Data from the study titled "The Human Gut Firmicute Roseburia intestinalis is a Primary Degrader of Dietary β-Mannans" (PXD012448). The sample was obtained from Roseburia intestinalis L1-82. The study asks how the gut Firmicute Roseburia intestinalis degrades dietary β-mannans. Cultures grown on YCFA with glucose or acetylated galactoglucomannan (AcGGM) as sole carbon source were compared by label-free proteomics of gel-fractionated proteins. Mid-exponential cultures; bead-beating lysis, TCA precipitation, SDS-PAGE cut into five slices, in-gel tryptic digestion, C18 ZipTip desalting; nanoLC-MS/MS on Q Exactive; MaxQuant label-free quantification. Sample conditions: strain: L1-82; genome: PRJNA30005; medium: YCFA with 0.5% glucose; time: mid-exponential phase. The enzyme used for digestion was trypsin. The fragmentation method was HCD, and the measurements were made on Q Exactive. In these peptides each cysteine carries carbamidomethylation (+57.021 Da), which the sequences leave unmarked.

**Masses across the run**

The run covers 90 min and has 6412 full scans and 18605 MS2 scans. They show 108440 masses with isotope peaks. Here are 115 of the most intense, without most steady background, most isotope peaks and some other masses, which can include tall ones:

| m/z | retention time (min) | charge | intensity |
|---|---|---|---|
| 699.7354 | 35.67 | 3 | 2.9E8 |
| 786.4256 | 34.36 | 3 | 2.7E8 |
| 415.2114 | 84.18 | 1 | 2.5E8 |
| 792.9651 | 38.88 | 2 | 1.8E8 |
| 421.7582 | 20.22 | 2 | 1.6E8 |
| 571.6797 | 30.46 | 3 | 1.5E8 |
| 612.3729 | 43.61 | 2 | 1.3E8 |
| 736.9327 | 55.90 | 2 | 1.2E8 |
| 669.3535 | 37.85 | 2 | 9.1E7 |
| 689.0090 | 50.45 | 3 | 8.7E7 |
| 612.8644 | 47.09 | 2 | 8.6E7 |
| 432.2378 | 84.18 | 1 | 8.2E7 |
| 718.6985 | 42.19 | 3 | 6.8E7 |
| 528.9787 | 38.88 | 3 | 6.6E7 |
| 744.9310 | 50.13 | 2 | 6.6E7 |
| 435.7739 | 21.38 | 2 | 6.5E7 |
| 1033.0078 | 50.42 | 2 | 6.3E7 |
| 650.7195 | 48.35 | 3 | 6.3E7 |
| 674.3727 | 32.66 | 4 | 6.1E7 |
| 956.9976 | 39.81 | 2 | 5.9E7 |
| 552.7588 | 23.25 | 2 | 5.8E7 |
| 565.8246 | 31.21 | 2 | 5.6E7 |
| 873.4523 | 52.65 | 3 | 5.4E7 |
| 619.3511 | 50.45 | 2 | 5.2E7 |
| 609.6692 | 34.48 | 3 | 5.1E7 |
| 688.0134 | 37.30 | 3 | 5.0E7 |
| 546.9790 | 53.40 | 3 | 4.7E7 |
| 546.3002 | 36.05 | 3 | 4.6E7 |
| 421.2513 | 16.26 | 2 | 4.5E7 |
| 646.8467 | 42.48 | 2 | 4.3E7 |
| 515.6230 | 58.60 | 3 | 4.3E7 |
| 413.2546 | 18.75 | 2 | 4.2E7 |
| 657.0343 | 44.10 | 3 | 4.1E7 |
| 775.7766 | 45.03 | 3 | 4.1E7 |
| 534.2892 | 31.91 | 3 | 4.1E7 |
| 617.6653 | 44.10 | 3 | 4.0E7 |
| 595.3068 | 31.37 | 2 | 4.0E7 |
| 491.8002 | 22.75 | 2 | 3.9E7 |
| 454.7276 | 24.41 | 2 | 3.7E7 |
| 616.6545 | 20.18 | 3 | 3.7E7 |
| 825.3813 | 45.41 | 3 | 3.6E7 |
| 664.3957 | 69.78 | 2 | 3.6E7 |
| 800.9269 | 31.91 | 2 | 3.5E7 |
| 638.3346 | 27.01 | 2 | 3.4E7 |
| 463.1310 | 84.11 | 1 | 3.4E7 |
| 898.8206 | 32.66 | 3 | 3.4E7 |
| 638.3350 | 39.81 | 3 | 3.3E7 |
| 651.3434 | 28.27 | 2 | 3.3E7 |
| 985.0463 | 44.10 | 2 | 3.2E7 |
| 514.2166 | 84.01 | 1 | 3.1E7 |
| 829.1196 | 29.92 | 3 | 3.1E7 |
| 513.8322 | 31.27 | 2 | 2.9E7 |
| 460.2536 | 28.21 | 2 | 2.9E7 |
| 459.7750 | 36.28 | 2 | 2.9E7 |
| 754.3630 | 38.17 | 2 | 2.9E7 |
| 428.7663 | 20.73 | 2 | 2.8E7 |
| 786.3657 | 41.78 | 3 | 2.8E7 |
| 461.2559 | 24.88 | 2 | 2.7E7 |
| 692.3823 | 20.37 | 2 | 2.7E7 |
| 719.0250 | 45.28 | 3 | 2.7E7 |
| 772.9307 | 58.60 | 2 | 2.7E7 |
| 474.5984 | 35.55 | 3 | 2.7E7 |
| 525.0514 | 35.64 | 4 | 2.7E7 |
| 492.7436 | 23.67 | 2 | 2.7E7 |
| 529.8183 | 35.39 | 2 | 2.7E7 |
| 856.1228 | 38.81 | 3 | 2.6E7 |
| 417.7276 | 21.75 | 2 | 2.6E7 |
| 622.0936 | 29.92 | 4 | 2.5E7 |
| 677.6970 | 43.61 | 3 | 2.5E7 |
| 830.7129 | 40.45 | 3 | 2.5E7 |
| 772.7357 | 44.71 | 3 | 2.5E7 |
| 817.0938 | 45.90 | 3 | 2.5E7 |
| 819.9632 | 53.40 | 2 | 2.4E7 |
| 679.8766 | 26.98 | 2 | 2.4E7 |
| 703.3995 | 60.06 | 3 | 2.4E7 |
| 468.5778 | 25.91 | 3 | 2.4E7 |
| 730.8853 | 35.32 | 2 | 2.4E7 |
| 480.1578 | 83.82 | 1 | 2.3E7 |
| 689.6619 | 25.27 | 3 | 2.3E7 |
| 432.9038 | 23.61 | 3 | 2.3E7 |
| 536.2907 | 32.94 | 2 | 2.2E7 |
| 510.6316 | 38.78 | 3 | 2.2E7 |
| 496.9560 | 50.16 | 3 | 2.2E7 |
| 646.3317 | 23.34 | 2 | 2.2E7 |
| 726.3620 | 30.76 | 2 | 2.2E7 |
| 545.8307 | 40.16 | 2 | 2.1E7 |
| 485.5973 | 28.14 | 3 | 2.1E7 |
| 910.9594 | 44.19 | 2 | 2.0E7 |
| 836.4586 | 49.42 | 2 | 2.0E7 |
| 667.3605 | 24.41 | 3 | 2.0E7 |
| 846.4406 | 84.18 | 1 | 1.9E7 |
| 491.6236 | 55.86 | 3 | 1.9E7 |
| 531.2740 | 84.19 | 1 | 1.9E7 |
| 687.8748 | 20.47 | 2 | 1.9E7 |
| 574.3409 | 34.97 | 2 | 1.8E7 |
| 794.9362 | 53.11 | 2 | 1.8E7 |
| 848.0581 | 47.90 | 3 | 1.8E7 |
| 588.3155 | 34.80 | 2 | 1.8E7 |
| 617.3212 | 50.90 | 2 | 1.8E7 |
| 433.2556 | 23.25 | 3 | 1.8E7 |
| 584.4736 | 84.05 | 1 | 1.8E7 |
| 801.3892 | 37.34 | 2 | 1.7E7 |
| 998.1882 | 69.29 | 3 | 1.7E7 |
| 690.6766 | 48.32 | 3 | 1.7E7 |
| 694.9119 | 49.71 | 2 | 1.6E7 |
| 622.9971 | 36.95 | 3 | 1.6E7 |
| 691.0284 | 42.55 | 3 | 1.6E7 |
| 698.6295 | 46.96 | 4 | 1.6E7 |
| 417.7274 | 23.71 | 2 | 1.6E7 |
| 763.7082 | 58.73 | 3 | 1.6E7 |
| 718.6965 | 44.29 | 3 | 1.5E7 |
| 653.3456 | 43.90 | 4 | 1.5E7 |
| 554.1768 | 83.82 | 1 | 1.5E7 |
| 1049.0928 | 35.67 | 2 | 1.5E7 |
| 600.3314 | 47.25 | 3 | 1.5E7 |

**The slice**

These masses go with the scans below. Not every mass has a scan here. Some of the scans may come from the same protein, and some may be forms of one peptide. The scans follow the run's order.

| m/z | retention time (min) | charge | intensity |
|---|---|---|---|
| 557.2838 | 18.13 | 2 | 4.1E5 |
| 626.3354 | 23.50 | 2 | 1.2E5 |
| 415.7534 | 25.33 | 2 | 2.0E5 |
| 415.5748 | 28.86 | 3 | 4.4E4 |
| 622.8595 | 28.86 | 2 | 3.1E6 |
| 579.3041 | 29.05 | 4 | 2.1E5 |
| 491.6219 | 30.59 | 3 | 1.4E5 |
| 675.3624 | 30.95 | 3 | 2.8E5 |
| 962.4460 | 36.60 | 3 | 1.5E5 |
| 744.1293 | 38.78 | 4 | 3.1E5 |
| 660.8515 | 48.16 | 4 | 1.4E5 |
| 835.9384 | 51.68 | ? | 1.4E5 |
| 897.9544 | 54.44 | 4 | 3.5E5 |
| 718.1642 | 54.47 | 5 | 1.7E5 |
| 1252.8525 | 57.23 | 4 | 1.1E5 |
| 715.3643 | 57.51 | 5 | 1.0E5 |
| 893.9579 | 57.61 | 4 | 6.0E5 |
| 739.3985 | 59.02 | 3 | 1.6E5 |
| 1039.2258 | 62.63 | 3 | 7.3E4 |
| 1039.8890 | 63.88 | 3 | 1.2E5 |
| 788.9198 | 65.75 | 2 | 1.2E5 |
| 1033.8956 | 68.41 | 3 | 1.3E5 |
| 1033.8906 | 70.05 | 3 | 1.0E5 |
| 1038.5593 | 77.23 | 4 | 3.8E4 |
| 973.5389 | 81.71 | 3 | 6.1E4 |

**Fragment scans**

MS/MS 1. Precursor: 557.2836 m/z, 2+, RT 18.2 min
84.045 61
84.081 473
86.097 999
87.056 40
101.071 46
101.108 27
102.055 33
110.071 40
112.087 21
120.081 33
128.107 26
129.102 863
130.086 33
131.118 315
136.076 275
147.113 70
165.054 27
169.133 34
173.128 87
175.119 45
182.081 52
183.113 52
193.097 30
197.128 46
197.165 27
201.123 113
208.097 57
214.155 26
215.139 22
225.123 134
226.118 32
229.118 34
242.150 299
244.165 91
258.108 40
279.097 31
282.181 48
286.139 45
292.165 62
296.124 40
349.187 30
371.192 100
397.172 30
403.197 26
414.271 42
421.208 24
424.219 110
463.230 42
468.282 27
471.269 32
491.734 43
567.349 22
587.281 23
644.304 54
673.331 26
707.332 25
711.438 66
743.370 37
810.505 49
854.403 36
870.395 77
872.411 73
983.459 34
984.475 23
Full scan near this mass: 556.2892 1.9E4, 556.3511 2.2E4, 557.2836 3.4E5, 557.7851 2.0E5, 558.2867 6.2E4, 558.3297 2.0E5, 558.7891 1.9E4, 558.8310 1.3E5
Peak assignments:
y1 +Y 182.08
y2 +N 296.12
y3 +K 424.22
y4 +Y 587.28
y5 +G 644.30
y6 +V 743.37
y7 +E 872.41
b2 +LQ 242.15
b3 +E 371.19
y2-17 279.10
y7-18 854.40
y8-18(2+) 491.73
b2-17 225.12
a2 214.16
internal EV-28 201.12
internal EV 229.12
internal QE 258.11
internal EVG 286.14
internal YK 292.17
internal GYK 349.19
internal GYKN 463.23
immonium E-18 84.05
immonium K-17 84.08
immonium L/I 86.10
immonium N 87.06
immonium Q 101.07
immonium K 101.11
immonium E 102.06
immonium Y 136.08
Ranked matches:
1) LQEVGYKNY (99%)

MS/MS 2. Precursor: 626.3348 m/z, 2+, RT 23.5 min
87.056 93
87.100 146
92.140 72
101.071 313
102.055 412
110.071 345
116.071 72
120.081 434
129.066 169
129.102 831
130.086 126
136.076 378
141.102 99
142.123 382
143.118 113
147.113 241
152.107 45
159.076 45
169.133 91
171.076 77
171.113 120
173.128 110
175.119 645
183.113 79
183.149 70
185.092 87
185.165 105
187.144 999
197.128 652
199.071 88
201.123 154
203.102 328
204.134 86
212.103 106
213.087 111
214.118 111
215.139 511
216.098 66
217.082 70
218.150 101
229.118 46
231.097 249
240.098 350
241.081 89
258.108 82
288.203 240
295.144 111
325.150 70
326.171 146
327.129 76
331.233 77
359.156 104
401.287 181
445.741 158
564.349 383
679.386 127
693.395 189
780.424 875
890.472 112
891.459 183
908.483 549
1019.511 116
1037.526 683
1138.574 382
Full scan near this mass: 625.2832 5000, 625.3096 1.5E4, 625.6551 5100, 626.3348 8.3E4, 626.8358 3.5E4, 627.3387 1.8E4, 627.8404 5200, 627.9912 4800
Peak assignments:
y1 +R 175.12
y2 +I 288.20
y3 +L 401.29
y4 +Y 564.35
y5 +E 693.40
y6 +S 780.42
y7 +Q 908.48
y8 +E 1037.53
y9 +T 1138.57
b2 +IT 215.14
y7-18 890.47
y7-17 891.46
y7-18(2+) 445.74
y8-18 1019.51
b2-18 197.13
b3-18 326.17
a2 187.14
internal SE-18 199.07
internal TE-28 203.10
internal TE-18 213.09
internal QS 216.10
internal SE 217.08
internal TE 231.10
internal EQ-18 240.10
internal EQ 258.11
internal TEQ 359.16
immonium Q 101.07
immonium E 102.06
immonium Y 136.08
Ranked matches:
1) ITEQSEYLIR (99%)

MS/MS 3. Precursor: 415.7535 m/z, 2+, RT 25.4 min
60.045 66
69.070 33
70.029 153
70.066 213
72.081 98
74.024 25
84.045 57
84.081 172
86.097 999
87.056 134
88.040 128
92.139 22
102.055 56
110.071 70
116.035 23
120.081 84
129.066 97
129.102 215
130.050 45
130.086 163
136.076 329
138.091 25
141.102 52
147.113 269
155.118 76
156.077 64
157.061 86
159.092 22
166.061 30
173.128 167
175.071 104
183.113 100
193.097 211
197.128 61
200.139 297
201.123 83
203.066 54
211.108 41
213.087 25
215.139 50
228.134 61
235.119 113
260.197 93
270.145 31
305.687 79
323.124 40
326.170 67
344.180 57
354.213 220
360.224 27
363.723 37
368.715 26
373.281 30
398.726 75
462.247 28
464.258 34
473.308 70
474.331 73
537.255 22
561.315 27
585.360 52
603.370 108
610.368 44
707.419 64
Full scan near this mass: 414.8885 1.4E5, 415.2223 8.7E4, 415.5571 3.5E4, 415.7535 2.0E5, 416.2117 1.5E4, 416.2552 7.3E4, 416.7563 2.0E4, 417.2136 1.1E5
Peak assignments:
y1 +K 147.11
y2 +I 260.20
y3 +L 373.28
y4 +T 474.33
y5 +E 603.37
b2 +NL 228.13
y1-18 129.10
y1-17 130.09
y5-18 585.36
b2-17 211.11
a1 87.06
a2 200.14
internal LET-18 326.17
internal LET 344.18
immonium E-18 84.05
immonium K-17 84.08
immonium L/I 86.10
immonium E 102.06
Ranked matches:
1) NLETLIK (99%)

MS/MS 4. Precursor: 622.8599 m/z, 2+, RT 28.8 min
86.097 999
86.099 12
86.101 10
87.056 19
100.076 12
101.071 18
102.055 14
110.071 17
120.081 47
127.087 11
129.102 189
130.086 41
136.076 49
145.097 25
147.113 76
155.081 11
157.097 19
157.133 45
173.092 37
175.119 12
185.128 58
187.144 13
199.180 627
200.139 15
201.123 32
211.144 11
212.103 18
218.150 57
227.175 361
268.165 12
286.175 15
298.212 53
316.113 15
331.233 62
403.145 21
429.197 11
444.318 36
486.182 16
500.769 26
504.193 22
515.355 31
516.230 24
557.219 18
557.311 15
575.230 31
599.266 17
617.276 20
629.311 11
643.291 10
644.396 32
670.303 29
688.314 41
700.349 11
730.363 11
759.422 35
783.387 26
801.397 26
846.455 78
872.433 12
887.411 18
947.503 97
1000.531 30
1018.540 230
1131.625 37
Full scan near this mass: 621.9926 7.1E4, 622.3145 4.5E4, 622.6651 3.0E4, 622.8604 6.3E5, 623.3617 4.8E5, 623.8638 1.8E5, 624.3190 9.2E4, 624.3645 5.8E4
Peak assignments:
y1 +K 147.11
y2 +A 218.15
y3 +L 331.23
y4 +L 444.32
y5 +A 515.36
y6 +E 644.40
y7 +D 759.42
y8 +S 846.46
y9 +T 947.50
y10 +A 1018.54
y11 +L 1131.63
b2 +IL 227.18
b3 +A 298.21
b7 730.36
b8 +A 801.40
y1-18 129.10
y1-17 130.09
y2-18 200.14
y2-17 201.12
y10-18 1000.53
y10-18(2+) 500.77
y11-18(2+) 557.31
b8-18 783.39
a2 199.18
internal AT-28 145.10
internal AT-18 155.08
internal LA-28 157.13
internal AT 173.09
internal LA 185.13
internal LAT-18 268.17
internal LAT 286.18
internal DEA 316.11
internal SDEA 403.15
internal DEAL 429.20
immonium L/I 86.10
immonium E 102.06
Ranked matches:
1) ILATSDEALLAK (99%)

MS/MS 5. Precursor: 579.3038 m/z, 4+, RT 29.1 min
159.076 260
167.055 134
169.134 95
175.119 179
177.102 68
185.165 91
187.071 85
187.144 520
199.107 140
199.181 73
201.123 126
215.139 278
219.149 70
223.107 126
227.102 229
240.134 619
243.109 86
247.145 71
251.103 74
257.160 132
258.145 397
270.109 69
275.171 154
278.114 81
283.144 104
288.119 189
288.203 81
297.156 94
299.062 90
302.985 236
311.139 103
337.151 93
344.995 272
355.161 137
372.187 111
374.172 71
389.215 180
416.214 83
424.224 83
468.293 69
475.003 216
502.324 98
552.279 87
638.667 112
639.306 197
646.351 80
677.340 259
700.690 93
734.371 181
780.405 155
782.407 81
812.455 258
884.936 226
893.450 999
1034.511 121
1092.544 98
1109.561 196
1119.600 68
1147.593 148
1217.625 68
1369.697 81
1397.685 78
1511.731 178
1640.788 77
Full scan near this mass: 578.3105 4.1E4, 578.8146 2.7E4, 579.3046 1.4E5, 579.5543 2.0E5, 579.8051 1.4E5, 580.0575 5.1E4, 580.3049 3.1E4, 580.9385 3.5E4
Peak assignments:
y2 +QK 275.17
y3 +N 389.22
y4 +Y 552.28
y5 +S 639.31
y9 1109.56
y12(2+) +FFR 780.41
y14(2+) +PE 893.45
y15(3+) +K 638.67
y17(3+) +GE 700.69
y18(3+) +T 734.37
b2 +IT 215.14
y2-18 257.16
y2-17 258.15
y3-17 372.19
y9-17 1092.54
y14-17(2+) 884.94
a2 187.14
internal TGE-18 270.11
internal TGE 288.12
internal PEF 374.17
internal TGEK 416.21
internal PEFFR 677.34
Ranked matches:
1) ITGEKPEFFRPPYISYNQK (99%)

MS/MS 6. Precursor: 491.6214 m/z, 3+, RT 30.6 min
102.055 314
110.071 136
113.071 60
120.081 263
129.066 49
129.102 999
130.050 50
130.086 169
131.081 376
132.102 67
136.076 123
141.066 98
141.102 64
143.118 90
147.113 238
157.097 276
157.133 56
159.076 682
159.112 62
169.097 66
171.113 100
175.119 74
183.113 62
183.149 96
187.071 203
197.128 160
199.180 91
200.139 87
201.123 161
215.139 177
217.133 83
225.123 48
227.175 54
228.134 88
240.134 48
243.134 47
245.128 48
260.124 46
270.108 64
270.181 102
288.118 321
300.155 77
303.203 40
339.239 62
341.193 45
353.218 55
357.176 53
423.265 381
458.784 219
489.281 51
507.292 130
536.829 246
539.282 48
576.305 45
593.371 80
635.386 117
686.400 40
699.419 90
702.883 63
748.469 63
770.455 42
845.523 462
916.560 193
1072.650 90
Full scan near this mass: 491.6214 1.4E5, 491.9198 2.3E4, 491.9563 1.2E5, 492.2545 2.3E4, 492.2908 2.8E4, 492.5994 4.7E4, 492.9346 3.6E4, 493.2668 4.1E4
Peak assignments:
y1 +K 147.11
y3 +GV 303.20
y5 +GF 507.29
y6 +K 635.39
y7 +L 748.47
y8 +P 845.52
y8(2+) 423.27
y9 +A 916.56
y9(2+) 458.78
y11 +GV 1072.65
y11(2+) 536.83
y12(2+) +I 593.37
y14(2+) +GE 686.40
b2 +TG 159.08
b3 +E 288.12
y1-18 129.10
y1-17 130.09
b2-18 141.07
b3-18 270.11
b6-18 539.28
a2 131.08
a3 260.12
internal AP-28 141.10
internal IG-28 143.12
internal GV 157.10
internal AP 169.10
internal IG 171.11
internal GE 187.07
internal EI-28 215.14
internal EI-18 225.12
internal GVA 228.13
internal EI 243.13
internal IGV 270.18
internal GEI 300.16
internal PLK 339.24
internal GEIG 357.18
immonium E 102.06
immonium F 120.08
Ranked matches:
1) TGEIGVAPLKGFGVK (99%)

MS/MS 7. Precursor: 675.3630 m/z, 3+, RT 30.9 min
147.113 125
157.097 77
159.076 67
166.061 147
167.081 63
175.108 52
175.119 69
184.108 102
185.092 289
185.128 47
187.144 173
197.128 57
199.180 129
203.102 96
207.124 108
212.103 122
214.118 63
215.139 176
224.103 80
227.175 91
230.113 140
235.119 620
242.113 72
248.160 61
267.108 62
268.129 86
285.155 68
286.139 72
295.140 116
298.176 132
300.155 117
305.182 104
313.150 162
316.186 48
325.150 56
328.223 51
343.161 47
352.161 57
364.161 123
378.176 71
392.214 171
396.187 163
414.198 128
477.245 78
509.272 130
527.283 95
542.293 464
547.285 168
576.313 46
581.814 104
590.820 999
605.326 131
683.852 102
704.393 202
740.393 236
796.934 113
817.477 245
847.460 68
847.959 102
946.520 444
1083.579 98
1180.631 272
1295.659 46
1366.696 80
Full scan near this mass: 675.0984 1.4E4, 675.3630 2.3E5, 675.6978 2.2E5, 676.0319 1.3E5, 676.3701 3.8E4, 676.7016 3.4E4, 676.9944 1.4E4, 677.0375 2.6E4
Peak assignments:
y1 +K 147.11
y2 +T 248.16
y3 +G 305.18
y4 +S 392.21
y6 +NV 605.33
y7 +V 704.39
y8 +I 817.48
y9 +E 946.52
y10 +H 1083.58
y10(2+) 542.29
y11 +P 1180.63
y11(2+) 590.82
y12 +D 1295.66
y13 +A 1366.70
y13(2+) 683.85
y14(2+) +I 740.39
y15(2+) +I 796.93
y16(2+) +T 847.46
b3 +AGT 230.11
y11-18(2+) 581.81
b3-18 212.10
b4-18 313.15
b5-18 414.20
b6-18 527.28
internal GT 159.08
internal TT-28 175.11
internal TT-18 185.09
internal IA 185.13
internal TI-28 187.14
internal TI-18 197.13
internal II-28 199.18
internal TT 203.10
internal PH-28 207.12
internal VN 214.12
internal TI 215.14
internal II 227.18
internal PH 235.12
internal HE 267.11
internal TTI-18 298.18
internal IAD 300.16
internal TTI 316.19
internal TII 328.22
internal PHE 364.16
internal PHEI 477.25
internal PHEIV 576.31
y16(2+)+i 847.96
Ranked matches:
1) AGTTTIIADPHEIVNVSGTK (99%)

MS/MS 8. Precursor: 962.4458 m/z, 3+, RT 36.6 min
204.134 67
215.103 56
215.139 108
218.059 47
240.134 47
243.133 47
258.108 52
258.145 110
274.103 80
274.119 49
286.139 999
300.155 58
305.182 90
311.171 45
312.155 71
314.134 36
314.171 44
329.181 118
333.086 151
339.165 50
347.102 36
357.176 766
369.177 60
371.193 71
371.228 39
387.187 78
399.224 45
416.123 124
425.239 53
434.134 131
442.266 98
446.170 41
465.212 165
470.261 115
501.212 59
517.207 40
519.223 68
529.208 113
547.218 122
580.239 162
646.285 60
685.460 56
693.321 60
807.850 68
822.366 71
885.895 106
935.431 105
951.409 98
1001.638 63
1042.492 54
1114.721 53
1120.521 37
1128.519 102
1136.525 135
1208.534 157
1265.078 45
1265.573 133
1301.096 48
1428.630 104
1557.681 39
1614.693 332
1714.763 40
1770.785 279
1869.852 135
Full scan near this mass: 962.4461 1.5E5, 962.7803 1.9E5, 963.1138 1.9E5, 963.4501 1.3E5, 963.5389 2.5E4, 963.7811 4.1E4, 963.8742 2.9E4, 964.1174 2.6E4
Peak assignments:
y2 +GK 204.13
y3 +T 305.18
y4 +C 465.21
y5 +D 580.24
y6 +I 693.32
y7 +E 822.37
y8 +E 951.41
y10 +GK 1136.53
y11 +E 1265.57
y12 +Y 1428.63
y13 +E 1557.68
y14 +G 1614.69
y14(2+) 807.85
y16 +GV 1770.79
y16(2+) 885.90
y17 +V 1869.85
y17(2+) 935.43
y19(2+) +TI 1042.49
y21(2+) +GD 1128.52
y22(2+) +C 1208.53
y23(2+) +I 1265.08
b3 +ADV 286.14
b4 +A 357.18
b5 +I 470.26
b4-18 339.17
a3 258.15
a4 329.18
a5 442.27
internal DV 215.10
internal TI 215.14
internal CG 218.06
internal EI 243.13
internal GDT 274.10
internal CGD 333.09
internal KEE-18 369.18
internal TIVG 371.23
internal KEE 387.19
internal DVAI 399.22
internal CGDT 434.13
internal ICGD 446.17
Ranked matches:
1) ADVAICGDTIVGVGEYEGKEEIDCTGK (99%)

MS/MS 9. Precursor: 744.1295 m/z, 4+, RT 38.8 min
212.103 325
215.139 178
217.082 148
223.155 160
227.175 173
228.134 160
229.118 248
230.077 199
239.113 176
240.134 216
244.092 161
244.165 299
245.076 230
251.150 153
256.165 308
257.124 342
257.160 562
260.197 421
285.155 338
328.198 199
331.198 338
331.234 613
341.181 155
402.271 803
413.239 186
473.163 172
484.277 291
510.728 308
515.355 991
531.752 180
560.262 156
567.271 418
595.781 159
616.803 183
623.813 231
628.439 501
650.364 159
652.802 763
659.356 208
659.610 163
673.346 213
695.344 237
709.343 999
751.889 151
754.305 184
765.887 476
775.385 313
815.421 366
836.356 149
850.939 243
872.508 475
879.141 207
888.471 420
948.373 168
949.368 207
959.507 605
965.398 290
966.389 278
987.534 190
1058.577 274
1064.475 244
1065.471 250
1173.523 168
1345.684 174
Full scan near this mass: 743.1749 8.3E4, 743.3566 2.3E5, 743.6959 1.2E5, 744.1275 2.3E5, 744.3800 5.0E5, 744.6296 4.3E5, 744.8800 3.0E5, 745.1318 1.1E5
Peak assignments:
y2 +IK 260.20
y3 +A 331.23
y4 +A 402.27
y5 +L 515.36
y6 +I 628.44
y8 +ED 872.51
y9 +D 987.53
b4 285.16
b13(2+) 595.78
b14(2+) +N 652.80
b15(2+) +L 709.34
b16(2+) +I 765.89
b17(2+) +V 815.42
b18(2+) +A 850.94
b24(2+) 1173.52
a4 257.16
internal GAV 228.13
internal AGD 244.09
internal LAA 256.17
internal DILA 413.24
Ranked matches:
1) GGAVATSVAHDSHNLIVAGDNDEDILAAIK (90%)

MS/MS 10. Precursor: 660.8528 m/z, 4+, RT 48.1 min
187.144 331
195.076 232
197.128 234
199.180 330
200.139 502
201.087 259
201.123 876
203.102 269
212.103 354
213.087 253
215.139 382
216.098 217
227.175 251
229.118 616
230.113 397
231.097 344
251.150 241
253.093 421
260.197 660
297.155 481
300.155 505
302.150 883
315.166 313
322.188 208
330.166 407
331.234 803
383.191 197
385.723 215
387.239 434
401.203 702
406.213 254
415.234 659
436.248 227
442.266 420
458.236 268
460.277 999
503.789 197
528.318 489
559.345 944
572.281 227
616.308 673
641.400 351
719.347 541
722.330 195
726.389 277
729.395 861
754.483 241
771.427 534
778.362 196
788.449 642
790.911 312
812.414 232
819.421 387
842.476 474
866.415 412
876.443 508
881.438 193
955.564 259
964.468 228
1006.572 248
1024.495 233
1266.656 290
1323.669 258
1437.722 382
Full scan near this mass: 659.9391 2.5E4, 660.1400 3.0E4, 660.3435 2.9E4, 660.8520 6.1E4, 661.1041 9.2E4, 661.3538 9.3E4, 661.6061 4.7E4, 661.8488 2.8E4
Peak assignments:
y2 +IK 260.20
y3 +A 331.23
y4 +E 460.28
y5 +V 559.35
y7 +QT 788.45
b3 +DAK 315.17
b6 +PGF 616.31
b7 +I 729.40
b8 +I 842.48
b9 +L 955.56
b13(2+) 726.39
b14(2+) +E 790.91
b15(2+) +G 819.42
b16(2+) +N 876.44
y4-18 442.27
y6-17(2+) 322.19
y7-17 771.43
y7-18(2+) 385.72
y8-18(2+) 436.25
y14-17(2+) 778.36
b3-18 297.16
internal II-28 199.18
internal AK 200.14
internal EA 201.09
internal TV 201.12
internal TQ-18 212.10
internal NT 216.10
internal II 227.18
internal VE 229.12
internal TQ 230.11
internal LH 251.15
internal HD 253.09
internal VEA 300.16
internal PGF 302.15
internal TVE 330.17
internal TVEA 401.20
internal PGFI 415.23
internal PGFII 528.32
internal PGFIIL 641.40
Ranked matches:
1) DAKPGFIILLHDMEGNTQTVEAIK (99%)

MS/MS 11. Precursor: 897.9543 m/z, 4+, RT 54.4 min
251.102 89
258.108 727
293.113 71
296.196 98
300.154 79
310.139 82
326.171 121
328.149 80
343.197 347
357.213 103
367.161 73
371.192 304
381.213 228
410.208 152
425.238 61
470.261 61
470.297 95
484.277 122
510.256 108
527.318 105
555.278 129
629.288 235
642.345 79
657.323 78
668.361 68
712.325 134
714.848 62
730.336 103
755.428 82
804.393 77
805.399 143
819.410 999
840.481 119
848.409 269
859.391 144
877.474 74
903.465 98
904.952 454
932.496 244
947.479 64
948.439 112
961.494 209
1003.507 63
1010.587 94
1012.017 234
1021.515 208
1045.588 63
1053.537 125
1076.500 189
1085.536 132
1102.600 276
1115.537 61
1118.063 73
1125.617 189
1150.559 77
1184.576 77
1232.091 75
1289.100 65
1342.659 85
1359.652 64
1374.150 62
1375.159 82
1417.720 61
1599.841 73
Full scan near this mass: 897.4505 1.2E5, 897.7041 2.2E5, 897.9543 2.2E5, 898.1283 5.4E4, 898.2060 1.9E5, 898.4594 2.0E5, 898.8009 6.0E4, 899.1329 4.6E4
Peak assignments:
y3 +YAK 381.21
y4 +E 510.26
y5 +F 657.32
y6 +F 804.39
y7 +V 903.47
y9 +PD 1115.54
y14(2+) 848.41
y15(2+) +I 904.95
y16(2+) +I 961.49
y17(2+) +T 1012.02
y18(2+) +M(ox) 1085.54
y21(2+) +DYE 1289.10
y23(2+) +GI 1374.15
b3 +AAD 258.11
b4 +I 371.19
b5 +L 484.28
b8 +DKL 840.48
b10 +GI 1010.59
b11 +D 1125.62
b13 +YE 1417.72
b24(2+) 1342.66
y17-17(2+) 1003.51
y18-64(2+) 1053.54
a4 343.20
internal YE 293.11
internal ADI 300.15
internal LDK 357.21
internal ILDK 470.30
y6+i 805.40
Ranked matches:
1) AADILDKLGIDYEM(ox)TIISAHREPDVFFEYAK selected as M+2 (99%)

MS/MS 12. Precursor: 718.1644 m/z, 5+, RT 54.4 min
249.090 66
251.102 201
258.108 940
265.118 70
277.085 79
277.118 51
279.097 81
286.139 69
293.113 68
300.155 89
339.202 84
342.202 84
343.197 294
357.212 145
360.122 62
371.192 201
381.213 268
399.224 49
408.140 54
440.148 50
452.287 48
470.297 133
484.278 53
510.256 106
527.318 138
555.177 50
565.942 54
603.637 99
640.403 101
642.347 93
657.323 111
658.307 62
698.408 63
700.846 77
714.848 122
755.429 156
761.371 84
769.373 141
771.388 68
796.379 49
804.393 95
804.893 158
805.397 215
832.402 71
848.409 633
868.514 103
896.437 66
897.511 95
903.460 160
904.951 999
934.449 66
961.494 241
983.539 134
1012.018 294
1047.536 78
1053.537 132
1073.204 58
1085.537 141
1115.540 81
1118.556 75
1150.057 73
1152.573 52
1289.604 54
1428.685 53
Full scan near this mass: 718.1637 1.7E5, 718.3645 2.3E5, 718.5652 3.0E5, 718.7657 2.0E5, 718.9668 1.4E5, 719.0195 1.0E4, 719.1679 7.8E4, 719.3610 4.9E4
Peak assignments:
y3 +YAK 381.21
y4 +E 510.26
y5 +F 657.32
y6 +F 804.39
y7 +V 903.46
y9 +PD 1115.54
y11(2+) +RE 700.85
y12(2+) +H 769.37
y13(2+) +A 804.89
y14(2+) +S 848.41
y14(3+) 565.94
y15(2+) +I 904.95
y15(3+) 603.64
y16(2+) +I 961.49
y17(2+) +T 1012.02
y18(2+) +M(ox) 1085.54
y19(2+) +E 1150.06
b3 +AAD 258.11
b4 +I 371.19
b5 +L 484.28
b9 897.51
y13-17(2+) 796.38
y15-17(2+) 896.44
y18-64(2+) 1053.54
a4 343.20
internal M(ox)T 249.09
internal DY-28 251.10
internal YE-28 265.12
internal EM(ox) 277.09
internal FE 277.12
internal DY 279.10
internal GID 286.14
internal YE 293.11
internal ADI 300.16
internal DIL 342.20
internal LDK 357.21
internal LGID 399.22
internal DYE 408.14
internal YEM(ox) 440.15
internal ILDK 470.30
internal DYEM(ox) 555.18
y13(2+)+i 805.40
Ranked matches:
1) AADILDKLGIDYEM(ox)TIISAHREPDVFFEYAK (99%)

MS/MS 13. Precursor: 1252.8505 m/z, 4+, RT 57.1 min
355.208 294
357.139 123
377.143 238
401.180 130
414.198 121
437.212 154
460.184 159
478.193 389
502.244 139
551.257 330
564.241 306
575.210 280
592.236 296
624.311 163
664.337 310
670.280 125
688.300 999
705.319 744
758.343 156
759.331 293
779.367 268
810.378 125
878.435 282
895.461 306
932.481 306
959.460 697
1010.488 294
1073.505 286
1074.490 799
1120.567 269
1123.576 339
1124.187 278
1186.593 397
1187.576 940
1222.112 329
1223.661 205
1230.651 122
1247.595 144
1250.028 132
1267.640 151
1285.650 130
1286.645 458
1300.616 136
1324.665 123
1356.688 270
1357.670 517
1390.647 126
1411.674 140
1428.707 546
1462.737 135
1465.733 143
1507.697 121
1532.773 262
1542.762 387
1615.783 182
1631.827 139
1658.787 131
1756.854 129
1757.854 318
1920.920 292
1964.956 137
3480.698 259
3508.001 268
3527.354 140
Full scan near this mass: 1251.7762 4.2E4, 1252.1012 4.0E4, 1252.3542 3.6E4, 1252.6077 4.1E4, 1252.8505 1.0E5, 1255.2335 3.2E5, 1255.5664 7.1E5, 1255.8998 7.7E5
Peak assignments: -
Ranked matches: none found

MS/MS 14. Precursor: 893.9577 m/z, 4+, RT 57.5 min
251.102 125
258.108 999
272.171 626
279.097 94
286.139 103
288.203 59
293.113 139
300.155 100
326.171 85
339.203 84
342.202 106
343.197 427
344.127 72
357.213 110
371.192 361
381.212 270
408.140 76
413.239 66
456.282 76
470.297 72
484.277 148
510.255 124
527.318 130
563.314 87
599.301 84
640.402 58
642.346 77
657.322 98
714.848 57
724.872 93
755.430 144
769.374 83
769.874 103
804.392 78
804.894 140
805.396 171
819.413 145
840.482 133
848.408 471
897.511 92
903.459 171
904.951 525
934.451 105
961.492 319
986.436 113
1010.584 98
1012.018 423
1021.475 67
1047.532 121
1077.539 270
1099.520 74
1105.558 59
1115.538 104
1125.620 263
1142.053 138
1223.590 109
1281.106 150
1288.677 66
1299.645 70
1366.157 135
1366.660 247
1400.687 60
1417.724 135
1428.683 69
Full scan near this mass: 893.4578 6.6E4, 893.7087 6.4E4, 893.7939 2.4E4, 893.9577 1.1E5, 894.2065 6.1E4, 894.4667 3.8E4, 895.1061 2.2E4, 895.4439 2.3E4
Peak assignments:
y3 +YAK 381.21
y4 +E 510.26
y5 +F 657.32
y6 +F 804.39
y7 +V 903.46
y9 +PD 1115.54
y11 +RE 1400.69
y12(2+) +H 769.37
y13(2+) +A 804.89
y14(2+) +S 848.41
y15(2+) +I 904.95
y16(2+) +I 961.49
y17(2+) +T 1012.02
y18(2+) +M 1077.54
y19(2+) +E 1142.05
y20(2+) +Y 1223.59
y21(2+) +D 1281.11
y23(2+) +GI 1366.16
b3 +AAD 258.11
b4 +I 371.19
b5 +L 484.28
b6 +D 599.30
b8 +KL 840.48
b9 +G 897.51
b10 +I 1010.58
b11 +D 1125.62
b11(2+) 563.31
b12 +Y 1288.68
b13 +E 1417.72
b22(3+) 819.41
a4 343.20
a5 456.28
internal DY-28 251.10
internal DY 279.10
internal GID 286.14
internal YE 293.11
internal ADI 300.16
internal DIL 342.20
internal LDK 357.21
internal DYE 408.14
internal ADIL 413.24
internal ILDK 470.30
y12(2+)+i 769.87
y13(2+)+i 805.40
y23(2+)+i 1366.66
Ranked matches:
1) AADILDKLGIDYEMTIISAHREPDVFFEYAK selected as M+2 (99%)

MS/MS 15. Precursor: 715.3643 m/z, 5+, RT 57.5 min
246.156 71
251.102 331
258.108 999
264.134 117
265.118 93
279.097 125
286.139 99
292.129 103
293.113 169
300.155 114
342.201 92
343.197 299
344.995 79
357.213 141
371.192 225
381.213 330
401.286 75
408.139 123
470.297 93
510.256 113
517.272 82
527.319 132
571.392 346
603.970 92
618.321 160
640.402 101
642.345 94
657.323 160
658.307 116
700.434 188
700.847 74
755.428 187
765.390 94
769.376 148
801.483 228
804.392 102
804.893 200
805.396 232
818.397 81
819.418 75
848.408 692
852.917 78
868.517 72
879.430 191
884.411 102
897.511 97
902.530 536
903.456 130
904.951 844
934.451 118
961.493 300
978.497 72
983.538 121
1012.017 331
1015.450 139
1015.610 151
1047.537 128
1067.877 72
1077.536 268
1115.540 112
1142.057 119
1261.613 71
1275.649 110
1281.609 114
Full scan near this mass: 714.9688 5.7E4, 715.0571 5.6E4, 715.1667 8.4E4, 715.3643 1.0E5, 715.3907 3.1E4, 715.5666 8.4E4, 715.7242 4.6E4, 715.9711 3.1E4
Peak assignments:
y3 +YAK 381.21
y4 +E 510.26
y5 +F 657.32
y6 +F 804.39
y7 +V 903.46
y9 +PD 1115.54
y11(2+) +RE 700.85
y12(2+) +H 769.38
y13(2+) +A 804.89
y14(2+) +S 848.41
y15(2+) +I 904.95
y16(2+) +I 961.49
y17(2+) +T 1012.02
y18(2+) +M 1077.54
y19(2+) +E 1142.06
b3 +AAD 258.11
b4 +I 371.19
b9 897.51
b22(3+) 819.42
a4 343.20
internal DY-28 251.10
internal YE-28 265.12
internal DY 279.10
internal GID 286.14
internal YE 293.11
internal ADI 300.16
internal DIL 342.20
internal LDK 357.21
internal DYE 408.14
internal ILDK 470.30
y13(2+)+i 805.40
Ranked matches:
1) AADILDKLGIDYEMTIISAHREPDVFFEYAK selected as M+2 (99%)

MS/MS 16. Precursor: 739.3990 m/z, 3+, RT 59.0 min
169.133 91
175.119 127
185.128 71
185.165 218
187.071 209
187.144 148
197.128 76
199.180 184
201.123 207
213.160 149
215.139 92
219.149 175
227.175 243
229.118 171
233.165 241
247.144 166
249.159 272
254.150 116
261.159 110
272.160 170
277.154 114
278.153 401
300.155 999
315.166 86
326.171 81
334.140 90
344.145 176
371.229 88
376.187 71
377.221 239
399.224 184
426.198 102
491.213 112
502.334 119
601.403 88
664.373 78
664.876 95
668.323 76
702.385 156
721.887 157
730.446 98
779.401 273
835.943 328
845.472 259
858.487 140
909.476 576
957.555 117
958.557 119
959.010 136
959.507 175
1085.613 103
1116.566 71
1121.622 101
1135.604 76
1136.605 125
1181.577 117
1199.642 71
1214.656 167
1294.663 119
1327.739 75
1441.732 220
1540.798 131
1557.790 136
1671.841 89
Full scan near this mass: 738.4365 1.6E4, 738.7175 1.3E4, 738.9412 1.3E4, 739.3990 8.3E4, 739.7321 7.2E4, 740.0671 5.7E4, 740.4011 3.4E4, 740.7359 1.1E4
Peak assignments:
y2 +MK 278.15
y3 +V 377.22
y6 +PLD 702.39
y7 +R 858.49
y8 +V 957.56
y9 +Q 1085.61
y10 +E 1214.66
y11 +L 1327.74
y11(2+) 664.37
y12(2+) +D 721.89
y13 +D 1557.79
y13(2+) 779.40
y14(2+) +L 835.94
y15(2+) +F 909.48
y16(2+) +V 959.01
b2 +AD 187.07
b3 +I 300.16
b4 +V 399.22
a3 272.16
a4 371.23
internal IV-28 185.17
internal DI-28 201.12
internal IV 213.16
internal VF-28 219.15
internal DI 229.12
internal FL-28 233.17
internal VF 247.14
internal FL 261.16
internal PLD 326.17
internal LDD 344.15
internal FLD 376.19
internal FLDD 491.21
y11(2+)+i 664.88
y8+i 958.56
y16(2+)+i 959.51
Ranked matches:
1) ADIVFLDDLEQVRPLDVMK (99%)

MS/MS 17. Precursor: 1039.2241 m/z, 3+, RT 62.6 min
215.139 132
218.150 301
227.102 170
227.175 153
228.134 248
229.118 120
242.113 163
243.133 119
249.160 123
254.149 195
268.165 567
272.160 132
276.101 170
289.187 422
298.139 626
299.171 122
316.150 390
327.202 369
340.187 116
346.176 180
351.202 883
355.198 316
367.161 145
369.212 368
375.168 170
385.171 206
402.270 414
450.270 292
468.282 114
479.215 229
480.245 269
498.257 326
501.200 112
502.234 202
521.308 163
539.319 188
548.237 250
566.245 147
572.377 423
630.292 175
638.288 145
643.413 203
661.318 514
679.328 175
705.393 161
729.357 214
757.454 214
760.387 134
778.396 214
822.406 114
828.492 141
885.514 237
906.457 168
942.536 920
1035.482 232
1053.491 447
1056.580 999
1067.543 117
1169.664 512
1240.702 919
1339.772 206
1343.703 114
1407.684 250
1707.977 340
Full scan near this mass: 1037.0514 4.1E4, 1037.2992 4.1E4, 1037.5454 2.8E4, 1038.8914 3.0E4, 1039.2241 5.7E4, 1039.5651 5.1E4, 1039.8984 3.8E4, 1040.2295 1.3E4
Peak assignments:
y2 +AK 218.15
y3 +A 289.19
y4 +L 402.27
y6 +GL 572.38
y7 +A 643.41
y8 +N 757.45
y9 +A 828.49
y10 +G 885.51
y11 +G 942.54
y12 +N 1056.58
y13 +I 1169.66
y14 +A 1240.70
y15 +V 1339.77
y19 1707.98
b3 +DSL 316.15
b4 +Y 479.22
b5 +S 566.25
b6 +I 679.33
b7 +V 778.40
b8 +Q 906.46
b9 +M(ox) 1053.49
b13 1407.68
y3-17 272.16
b3-18 298.14
b5-18 548.24
b6-18 661.32
b7-18 760.39
b9-18 1035.48
internal LL 227.18
internal VQ 228.13
internal PSG 242.11
internal GIP 268.17
internal QM(ox) 276.10
internal AIN 299.17
internal PSGI 355.20
internal PVAT 369.21
internal VQM(ox) 375.17
internal PVATV 468.28
internal PVATVA 539.32
Ranked matches:
1) DSLYSIVQM(ox)PSGIPVATVAINGGANAGLLAAK selected as M+1 (99%)

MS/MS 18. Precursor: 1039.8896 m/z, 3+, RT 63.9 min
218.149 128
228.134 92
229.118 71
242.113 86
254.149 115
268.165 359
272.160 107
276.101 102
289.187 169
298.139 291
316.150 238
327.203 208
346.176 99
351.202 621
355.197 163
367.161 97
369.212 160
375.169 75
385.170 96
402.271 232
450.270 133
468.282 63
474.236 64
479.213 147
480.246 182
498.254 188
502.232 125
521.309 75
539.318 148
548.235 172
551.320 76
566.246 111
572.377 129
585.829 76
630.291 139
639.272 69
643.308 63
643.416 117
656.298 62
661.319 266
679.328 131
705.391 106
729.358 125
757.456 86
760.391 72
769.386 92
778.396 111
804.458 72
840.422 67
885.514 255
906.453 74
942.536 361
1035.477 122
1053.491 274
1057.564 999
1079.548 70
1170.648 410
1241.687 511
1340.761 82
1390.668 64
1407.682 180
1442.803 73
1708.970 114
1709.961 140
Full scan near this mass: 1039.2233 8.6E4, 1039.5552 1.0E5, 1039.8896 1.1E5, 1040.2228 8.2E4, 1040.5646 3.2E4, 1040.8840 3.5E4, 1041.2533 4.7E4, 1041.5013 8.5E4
Peak assignments:
y2 +AK 218.15
y3 +A 289.19
y4 +L 402.27
y6 +GL 572.38
y7 +A 643.42
y8 +N 757.46
y10 +GA 885.51
y11 +G 942.54
y12 +N(deam) 1057.56
y13 +I 1170.65
y13(2+) 585.83
y14 +A 1241.69
y15 +V 1340.76
y19 1708.97
b3 +DSL 316.15
b4 +Y 479.21
b5 +S 566.25
b6 +I 679.33
b7 +V 778.40
b8 +Q 906.45
b9 +M(ox) 1053.49
b13 1407.68
y3-17 272.16
b3-18 298.14
b5-18 548.24
b6-18 661.32
b7-18 760.39
b9-18 1035.48
internal VQ 228.13
internal IN(deam) 229.12
internal PSG 242.11
internal GIP 268.17
internal QM(ox) 276.10
internal PSGI 355.20
internal PVAT 369.21
internal VQM(ox) 375.17
internal PVATV 468.28
internal PVATVA 539.32
internal PSGIPV 551.32
y19+i 1709.96
Ranked matches:
1) DSLYSIVQM(ox)PSGIPVATVAIN(deam)GGANAGLLAAK selected as M+2 (90%)

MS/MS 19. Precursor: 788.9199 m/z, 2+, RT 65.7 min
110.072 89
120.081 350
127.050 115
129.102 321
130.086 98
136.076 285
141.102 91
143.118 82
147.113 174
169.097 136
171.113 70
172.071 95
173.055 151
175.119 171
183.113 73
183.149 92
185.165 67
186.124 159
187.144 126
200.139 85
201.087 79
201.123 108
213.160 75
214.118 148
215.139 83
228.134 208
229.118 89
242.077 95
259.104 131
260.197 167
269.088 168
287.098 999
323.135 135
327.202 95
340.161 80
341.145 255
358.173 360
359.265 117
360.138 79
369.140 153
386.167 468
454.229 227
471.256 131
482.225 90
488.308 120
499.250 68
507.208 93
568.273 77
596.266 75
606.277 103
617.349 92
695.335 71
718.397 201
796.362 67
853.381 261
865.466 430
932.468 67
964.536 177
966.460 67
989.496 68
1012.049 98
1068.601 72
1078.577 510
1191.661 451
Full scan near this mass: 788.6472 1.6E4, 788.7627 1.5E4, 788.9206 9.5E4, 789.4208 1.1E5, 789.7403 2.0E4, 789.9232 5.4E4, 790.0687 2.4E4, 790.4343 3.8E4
Peak assignments:
y1 +K 147.11
y2 +L 260.20
y3 +V 359.27
y4 +E 488.31
y5 +E 617.35
y6 +T 718.40
y7 +F 865.47
y8 +V 964.54
y9 +N 1078.58
y10 +L 1191.66
b2 +N(deam)G 173.06
b3 +N 287.10
b4 +V 386.17
b5 +L 499.25
y1-18 129.10
y1-17 130.09
b3-18 269.09
b4-17 369.14
b5-17 482.23
b6-17 596.27
b7-17 695.34
a3 259.10
a4 358.17
a5 471.26
internal GN 172.07
internal VL-28 185.17
internal NV-28 186.12
internal LN-28 200.14
internal EV-28 201.12
internal VL 213.16
internal NV 214.12
internal LN 228.13
internal EV 229.12
internal NVL 327.20
internal TEE 360.14
internal FTEE 507.21
immonium F 120.08
Ranked matches:
1) N(deam)GNVLNVFTEEVLK (70%)
2) NGN(deam)VLNVFTEEVLK (25%)
Too few site-determining ions to place the modification firmly.

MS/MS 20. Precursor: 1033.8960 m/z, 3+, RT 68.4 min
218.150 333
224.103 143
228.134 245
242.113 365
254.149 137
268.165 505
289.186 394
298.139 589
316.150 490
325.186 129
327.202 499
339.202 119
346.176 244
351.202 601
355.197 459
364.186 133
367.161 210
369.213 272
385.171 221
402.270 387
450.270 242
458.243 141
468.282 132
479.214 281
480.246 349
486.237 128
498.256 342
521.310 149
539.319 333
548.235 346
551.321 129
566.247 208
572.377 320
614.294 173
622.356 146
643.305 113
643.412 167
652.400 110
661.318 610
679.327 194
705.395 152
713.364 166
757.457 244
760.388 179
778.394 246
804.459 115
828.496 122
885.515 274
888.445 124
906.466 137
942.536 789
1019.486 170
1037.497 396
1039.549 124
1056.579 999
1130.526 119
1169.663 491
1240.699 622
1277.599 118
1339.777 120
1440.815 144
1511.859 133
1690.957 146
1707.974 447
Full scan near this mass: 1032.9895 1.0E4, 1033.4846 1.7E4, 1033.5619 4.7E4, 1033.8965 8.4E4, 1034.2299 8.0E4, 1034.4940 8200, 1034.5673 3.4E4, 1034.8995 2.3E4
Peak assignments:
y2 +AK 218.15
y3 +A 289.19
y4 +L 402.27
y6 +GL 572.38
y7 +A 643.41
y8 +N 757.46
y9 +A 828.50
y10 +G 885.52
y11 +G 942.54
y12 +N 1056.58
y13 +I 1169.66
y14 +A 1240.70
y15 +V 1339.78
y16 +T 1440.82
y17 +A 1511.86
y19 +PV 1707.97
b3 +DSL 316.15
b4 +Y 479.21
b5 +S 566.25
b6 +I 679.33
b7 +V 778.39
b9 +QM 1037.50
y12-17 1039.55
y19-17 1690.96
b3-18 298.14
b5-18 548.24
b6-18 661.32
b7-18 760.39
b8-18 888.45
b9-18 1019.49
internal PSG-18 224.10
internal VQ 228.13
internal PSG 242.11
internal GIP 268.17
internal SLY-18 346.18
internal PSGI 355.20
internal SLY 364.19
internal PVAT 369.21
internal PVATV 468.28
internal PVATVA 539.32
internal PSGIPV 551.32
Ranked matches:
1) DSLYSIVQMPSGIPVATVAINGGANAGLLAAK selected as M+1 (99%)

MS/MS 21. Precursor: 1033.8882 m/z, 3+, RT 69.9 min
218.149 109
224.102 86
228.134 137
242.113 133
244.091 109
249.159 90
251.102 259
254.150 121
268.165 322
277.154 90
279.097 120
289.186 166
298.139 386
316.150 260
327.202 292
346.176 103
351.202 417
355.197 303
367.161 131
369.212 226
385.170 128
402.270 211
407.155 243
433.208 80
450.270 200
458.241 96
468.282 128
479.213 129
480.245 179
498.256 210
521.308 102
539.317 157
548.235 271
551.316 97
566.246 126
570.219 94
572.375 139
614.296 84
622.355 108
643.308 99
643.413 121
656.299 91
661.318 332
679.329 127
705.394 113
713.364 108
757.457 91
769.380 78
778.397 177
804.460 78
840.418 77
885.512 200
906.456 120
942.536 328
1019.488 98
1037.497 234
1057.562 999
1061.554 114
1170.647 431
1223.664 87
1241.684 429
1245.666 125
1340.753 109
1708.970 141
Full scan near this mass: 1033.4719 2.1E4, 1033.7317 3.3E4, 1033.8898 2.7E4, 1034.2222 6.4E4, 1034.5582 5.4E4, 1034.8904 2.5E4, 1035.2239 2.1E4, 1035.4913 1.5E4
Peak assignments:
y2 +AK 218.15
y3 +A 289.19
y4 +L 402.27
y6 +GL 572.38
y7 +A 643.41
y8 +N 757.46
y10 +GA 885.51
y11 +G 942.54
y12 +N(deam) 1057.56
y13 +I 1170.65
y14 +A 1241.68
y15 +V 1340.75
y19 1708.97
b3 +DSL 316.15
b4 +Y 479.21
b5 +S 566.25
b6 +I 679.33
b7 +V 778.40
b8 +Q 906.46
b9 +M 1037.50
b3-18 298.14
b5-18 548.24
b6-18 661.32
b9-18 1019.49
internal PSG-18 224.10
internal VQ 228.13
internal PSG 242.11
internal LY-28 249.16
internal YS 251.10
internal GIP 268.17
internal LY 277.15
internal PSGI 355.20
internal PVAT 369.21
internal PVATV 468.28
internal PVATVA 539.32
internal PSGIPV 551.32
Ranked matches:
1) DSLYSIVQMPSGIPVATVAIN(deam)GGANAGLLAAK (99%)

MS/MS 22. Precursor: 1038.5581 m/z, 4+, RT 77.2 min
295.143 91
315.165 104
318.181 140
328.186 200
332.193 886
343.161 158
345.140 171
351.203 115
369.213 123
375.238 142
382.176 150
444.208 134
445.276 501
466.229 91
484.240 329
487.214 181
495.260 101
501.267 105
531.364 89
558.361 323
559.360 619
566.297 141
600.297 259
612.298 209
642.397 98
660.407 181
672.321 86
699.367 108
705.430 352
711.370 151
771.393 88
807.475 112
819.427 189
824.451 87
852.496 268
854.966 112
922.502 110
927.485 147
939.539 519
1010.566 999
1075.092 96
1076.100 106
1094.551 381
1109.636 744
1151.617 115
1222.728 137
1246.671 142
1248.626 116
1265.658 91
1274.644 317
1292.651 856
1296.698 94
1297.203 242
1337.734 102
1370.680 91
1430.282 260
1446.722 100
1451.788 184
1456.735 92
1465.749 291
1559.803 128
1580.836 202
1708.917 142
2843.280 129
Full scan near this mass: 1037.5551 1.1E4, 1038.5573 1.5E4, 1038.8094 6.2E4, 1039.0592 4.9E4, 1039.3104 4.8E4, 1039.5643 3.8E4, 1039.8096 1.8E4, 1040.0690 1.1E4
Peak assignments:
y3 +GQK 332.19
y4 +I 445.28
y5 +L 558.36
y6 +F 705.43
y7 +F 852.50
y9 +AS 1010.57
y10 +V 1109.64
y11 +I 1222.73
y12 +D 1337.73
y13 +N 1451.79
y14 +E 1580.84
y15 +K 1708.92
y15(2+) 854.97
y19(2+) 1075.09
y23(2+) 1296.70
y26(2+) +PGI 1430.28
b3 +KFV 375.24
b5 +AL 559.36
b6 +T 660.41
b7 +F 807.48
b8 +D 922.50
b10 +DG 1094.55
b12 +PT 1292.65
b14 +PG 1446.72
b15 +I 1559.80
y3-17 315.17
b6-18 642.40
b12-18 1274.64
b27-17(2+) 1456.74
a5 531.36
internal FF 295.14
internal FVA 318.18
internal VLD 328.19
internal DQV 343.16
internal TDQ 345.14
internal TPGI 369.21
internal SFF 382.18
internal TDQV 444.21
internal PGITD 484.24
internal KEND 487.21
internal SFFL 495.26
internal PGITDQ 612.30
y23(2+)+i 1297.20
Ranked matches:
1) KFVALTFDDGPTPGITDQVLDVLKENDIVASFFLIGQK (99%)

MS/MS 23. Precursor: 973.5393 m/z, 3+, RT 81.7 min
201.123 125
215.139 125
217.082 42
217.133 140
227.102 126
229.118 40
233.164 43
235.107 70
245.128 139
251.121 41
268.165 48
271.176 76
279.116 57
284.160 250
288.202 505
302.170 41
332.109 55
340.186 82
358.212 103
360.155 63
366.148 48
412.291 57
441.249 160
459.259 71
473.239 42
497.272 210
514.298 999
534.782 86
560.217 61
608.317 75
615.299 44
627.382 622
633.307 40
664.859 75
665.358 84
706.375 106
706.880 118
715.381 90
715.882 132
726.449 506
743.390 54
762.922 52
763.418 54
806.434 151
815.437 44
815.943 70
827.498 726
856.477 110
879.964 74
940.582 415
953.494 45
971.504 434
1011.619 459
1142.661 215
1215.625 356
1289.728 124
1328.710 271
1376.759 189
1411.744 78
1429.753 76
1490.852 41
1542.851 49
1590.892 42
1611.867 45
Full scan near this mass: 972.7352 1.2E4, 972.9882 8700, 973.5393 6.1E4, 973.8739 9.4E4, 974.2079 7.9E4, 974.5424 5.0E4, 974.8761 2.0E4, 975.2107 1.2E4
Peak assignments:
y2 +IR 288.20
y4 +PE 514.30
y5 +I 627.38
y6 +V 726.45
y7 +T 827.50
y8 +L 940.58
y9 +A 1011.62
y10 +M 1142.66
y11 +F 1289.73
y12 +S 1376.76
y14 +TL 1590.89
b4 412.29
b7 +SED 743.39
b8 +I 856.48
b9 +D 971.50
b10(2+) +P 534.78
b11 +F 1215.63
b11(2+) 608.32
b12 +I 1328.71
b12(2+) 664.86
b13 +T 1429.75
b13(2+) 715.38
b14 +L 1542.85
b15(2+) +S 815.44
y2-17 271.18
y4-17 497.27
b9-18 953.49
b13-18 1411.74
b13-18(2+) 706.38
b14-18(2+) 762.92
b14-17(2+) 763.42
b15-18 1611.87
b15-18(2+) 806.43
b16-18(2+) 879.96
internal IS 201.12
internal IT 215.14
internal SE 217.08
internal PF-28 217.13
internal PE 227.10
internal DI 229.12
internal SF 235.11
internal PF 245.13
internal FM-28 251.12
internal FM 279.12
internal TLS-18 284.16
internal TLS 302.17
internal SED 332.11
internal IPE 340.19
internal PFI 358.21
internal DPF 360.16
internal SFM 366.15
internal PFIT 459.26
internal IDPF 473.24
b12(2+)+i 665.36
b13-18(2+)+i 706.88
b13(2+)+i 715.88
b15(2+)+i 815.94
Ranked matches:
1) KLGISEDIDPFITLSFMALTVIPEIR (99%)

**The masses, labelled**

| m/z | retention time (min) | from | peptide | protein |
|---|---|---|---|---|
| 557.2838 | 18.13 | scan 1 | LQEVGYKNY | purE |
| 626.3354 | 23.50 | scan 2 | ITEQSEYLIR | Bifunctional xylanase/deacetylase (C7GD91) |
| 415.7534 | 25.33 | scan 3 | NLETLIK | adeC |
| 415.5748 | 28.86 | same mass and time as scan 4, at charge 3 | ILATSDEALLAK | purE |
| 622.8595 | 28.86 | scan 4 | ILATSDEALLAK | purE |
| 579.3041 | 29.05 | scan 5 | ITGEKPEFFRPPYISYNQK | Bifunctional xylanase/deacetylase (C7GD91) |
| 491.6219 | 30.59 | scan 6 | TGEIGVAPLKGFGVK | adeC |
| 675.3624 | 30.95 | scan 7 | AGTTTIIADPHEIVNVSGTK | adeC |
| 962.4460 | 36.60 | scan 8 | ADVAICGDTIVGVGEYEGKEEIDCTGK | adeC |
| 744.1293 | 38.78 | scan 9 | GGAVATSVAHDSHNLIVAGDNDEDILAAIK | adeC |
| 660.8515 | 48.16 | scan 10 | DAKPGFIILLHDMEGNTQTVEAIK | Bifunctional xylanase/deacetylase (C7GD91) |
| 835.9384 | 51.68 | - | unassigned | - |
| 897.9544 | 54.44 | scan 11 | AADILDKLGIDYEM(ox)TIISAHREPDVFFEYAK selected as M+2 | purE |
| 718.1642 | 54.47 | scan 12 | AADILDKLGIDYEM(ox)TIISAHREPDVFFEYAK | purE |
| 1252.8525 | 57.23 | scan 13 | unassigned | - |
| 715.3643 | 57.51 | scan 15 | AADILDKLGIDYEMTIISAHREPDVFFEYAK selected as M+2 | purE |
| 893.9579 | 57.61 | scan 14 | AADILDKLGIDYEMTIISAHREPDVFFEYAK selected as M+2 | purE |
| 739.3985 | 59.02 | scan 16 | ADIVFLDDLEQVRPLDVMK | adeC |
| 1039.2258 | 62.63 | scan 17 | DSLYSIVQM(ox)PSGIPVATVAINGGANAGLLAAK selected as M+1 | purE |
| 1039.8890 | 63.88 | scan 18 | DSLYSIVQM(ox)PSGIPVATVAIN(deam)GGANAGLLAAK selected as M+2 | purE |
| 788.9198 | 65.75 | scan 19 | N(deam)GNVLNVFTEEVLK (site uncertain) | adeC |
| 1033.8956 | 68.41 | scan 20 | DSLYSIVQMPSGIPVATVAINGGANAGLLAAK selected as M+1 | purE |
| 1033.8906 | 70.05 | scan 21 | DSLYSIVQMPSGIPVATVAIN(deam)GGANAGLLAAK | purE |
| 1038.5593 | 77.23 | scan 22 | KFVALTFDDGPTPGITDQVLDVLKENDIVASFFLIGQK | Bifunctional xylanase/deacetylase (C7GD91) |
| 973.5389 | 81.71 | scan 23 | KLGISEDIDPFITLSFMALTVIPEIR | adeC |

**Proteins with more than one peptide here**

- Scans 1, 4, 11, 12, 14, 15, 17, 18, 20 and 21: 4 peptides of N5-carboxyaminoimidazole ribonucleotide mutase (purE, C7G6K0). These scans cover residues 20-50, 96-139 and 158-166 of its 166 residues.
- Scans 2, 5, 10 and 22: 4 peptides of Bifunctional xylanase/deacetylase (RIL182_02701, C7GD91). These scans cover residues 5-52, 93-111 and 145-168 of its 212 residues.
- Scans 3, 6, 7, 8, 9, 16, 19 and 23: 8 peptides of Adenine deaminase (adeC, A0AAQ2U9L2). These scans cover residues 23-63, 93-112, 246-252, 325-343, 431-475 and 525-550 of its 562 residues.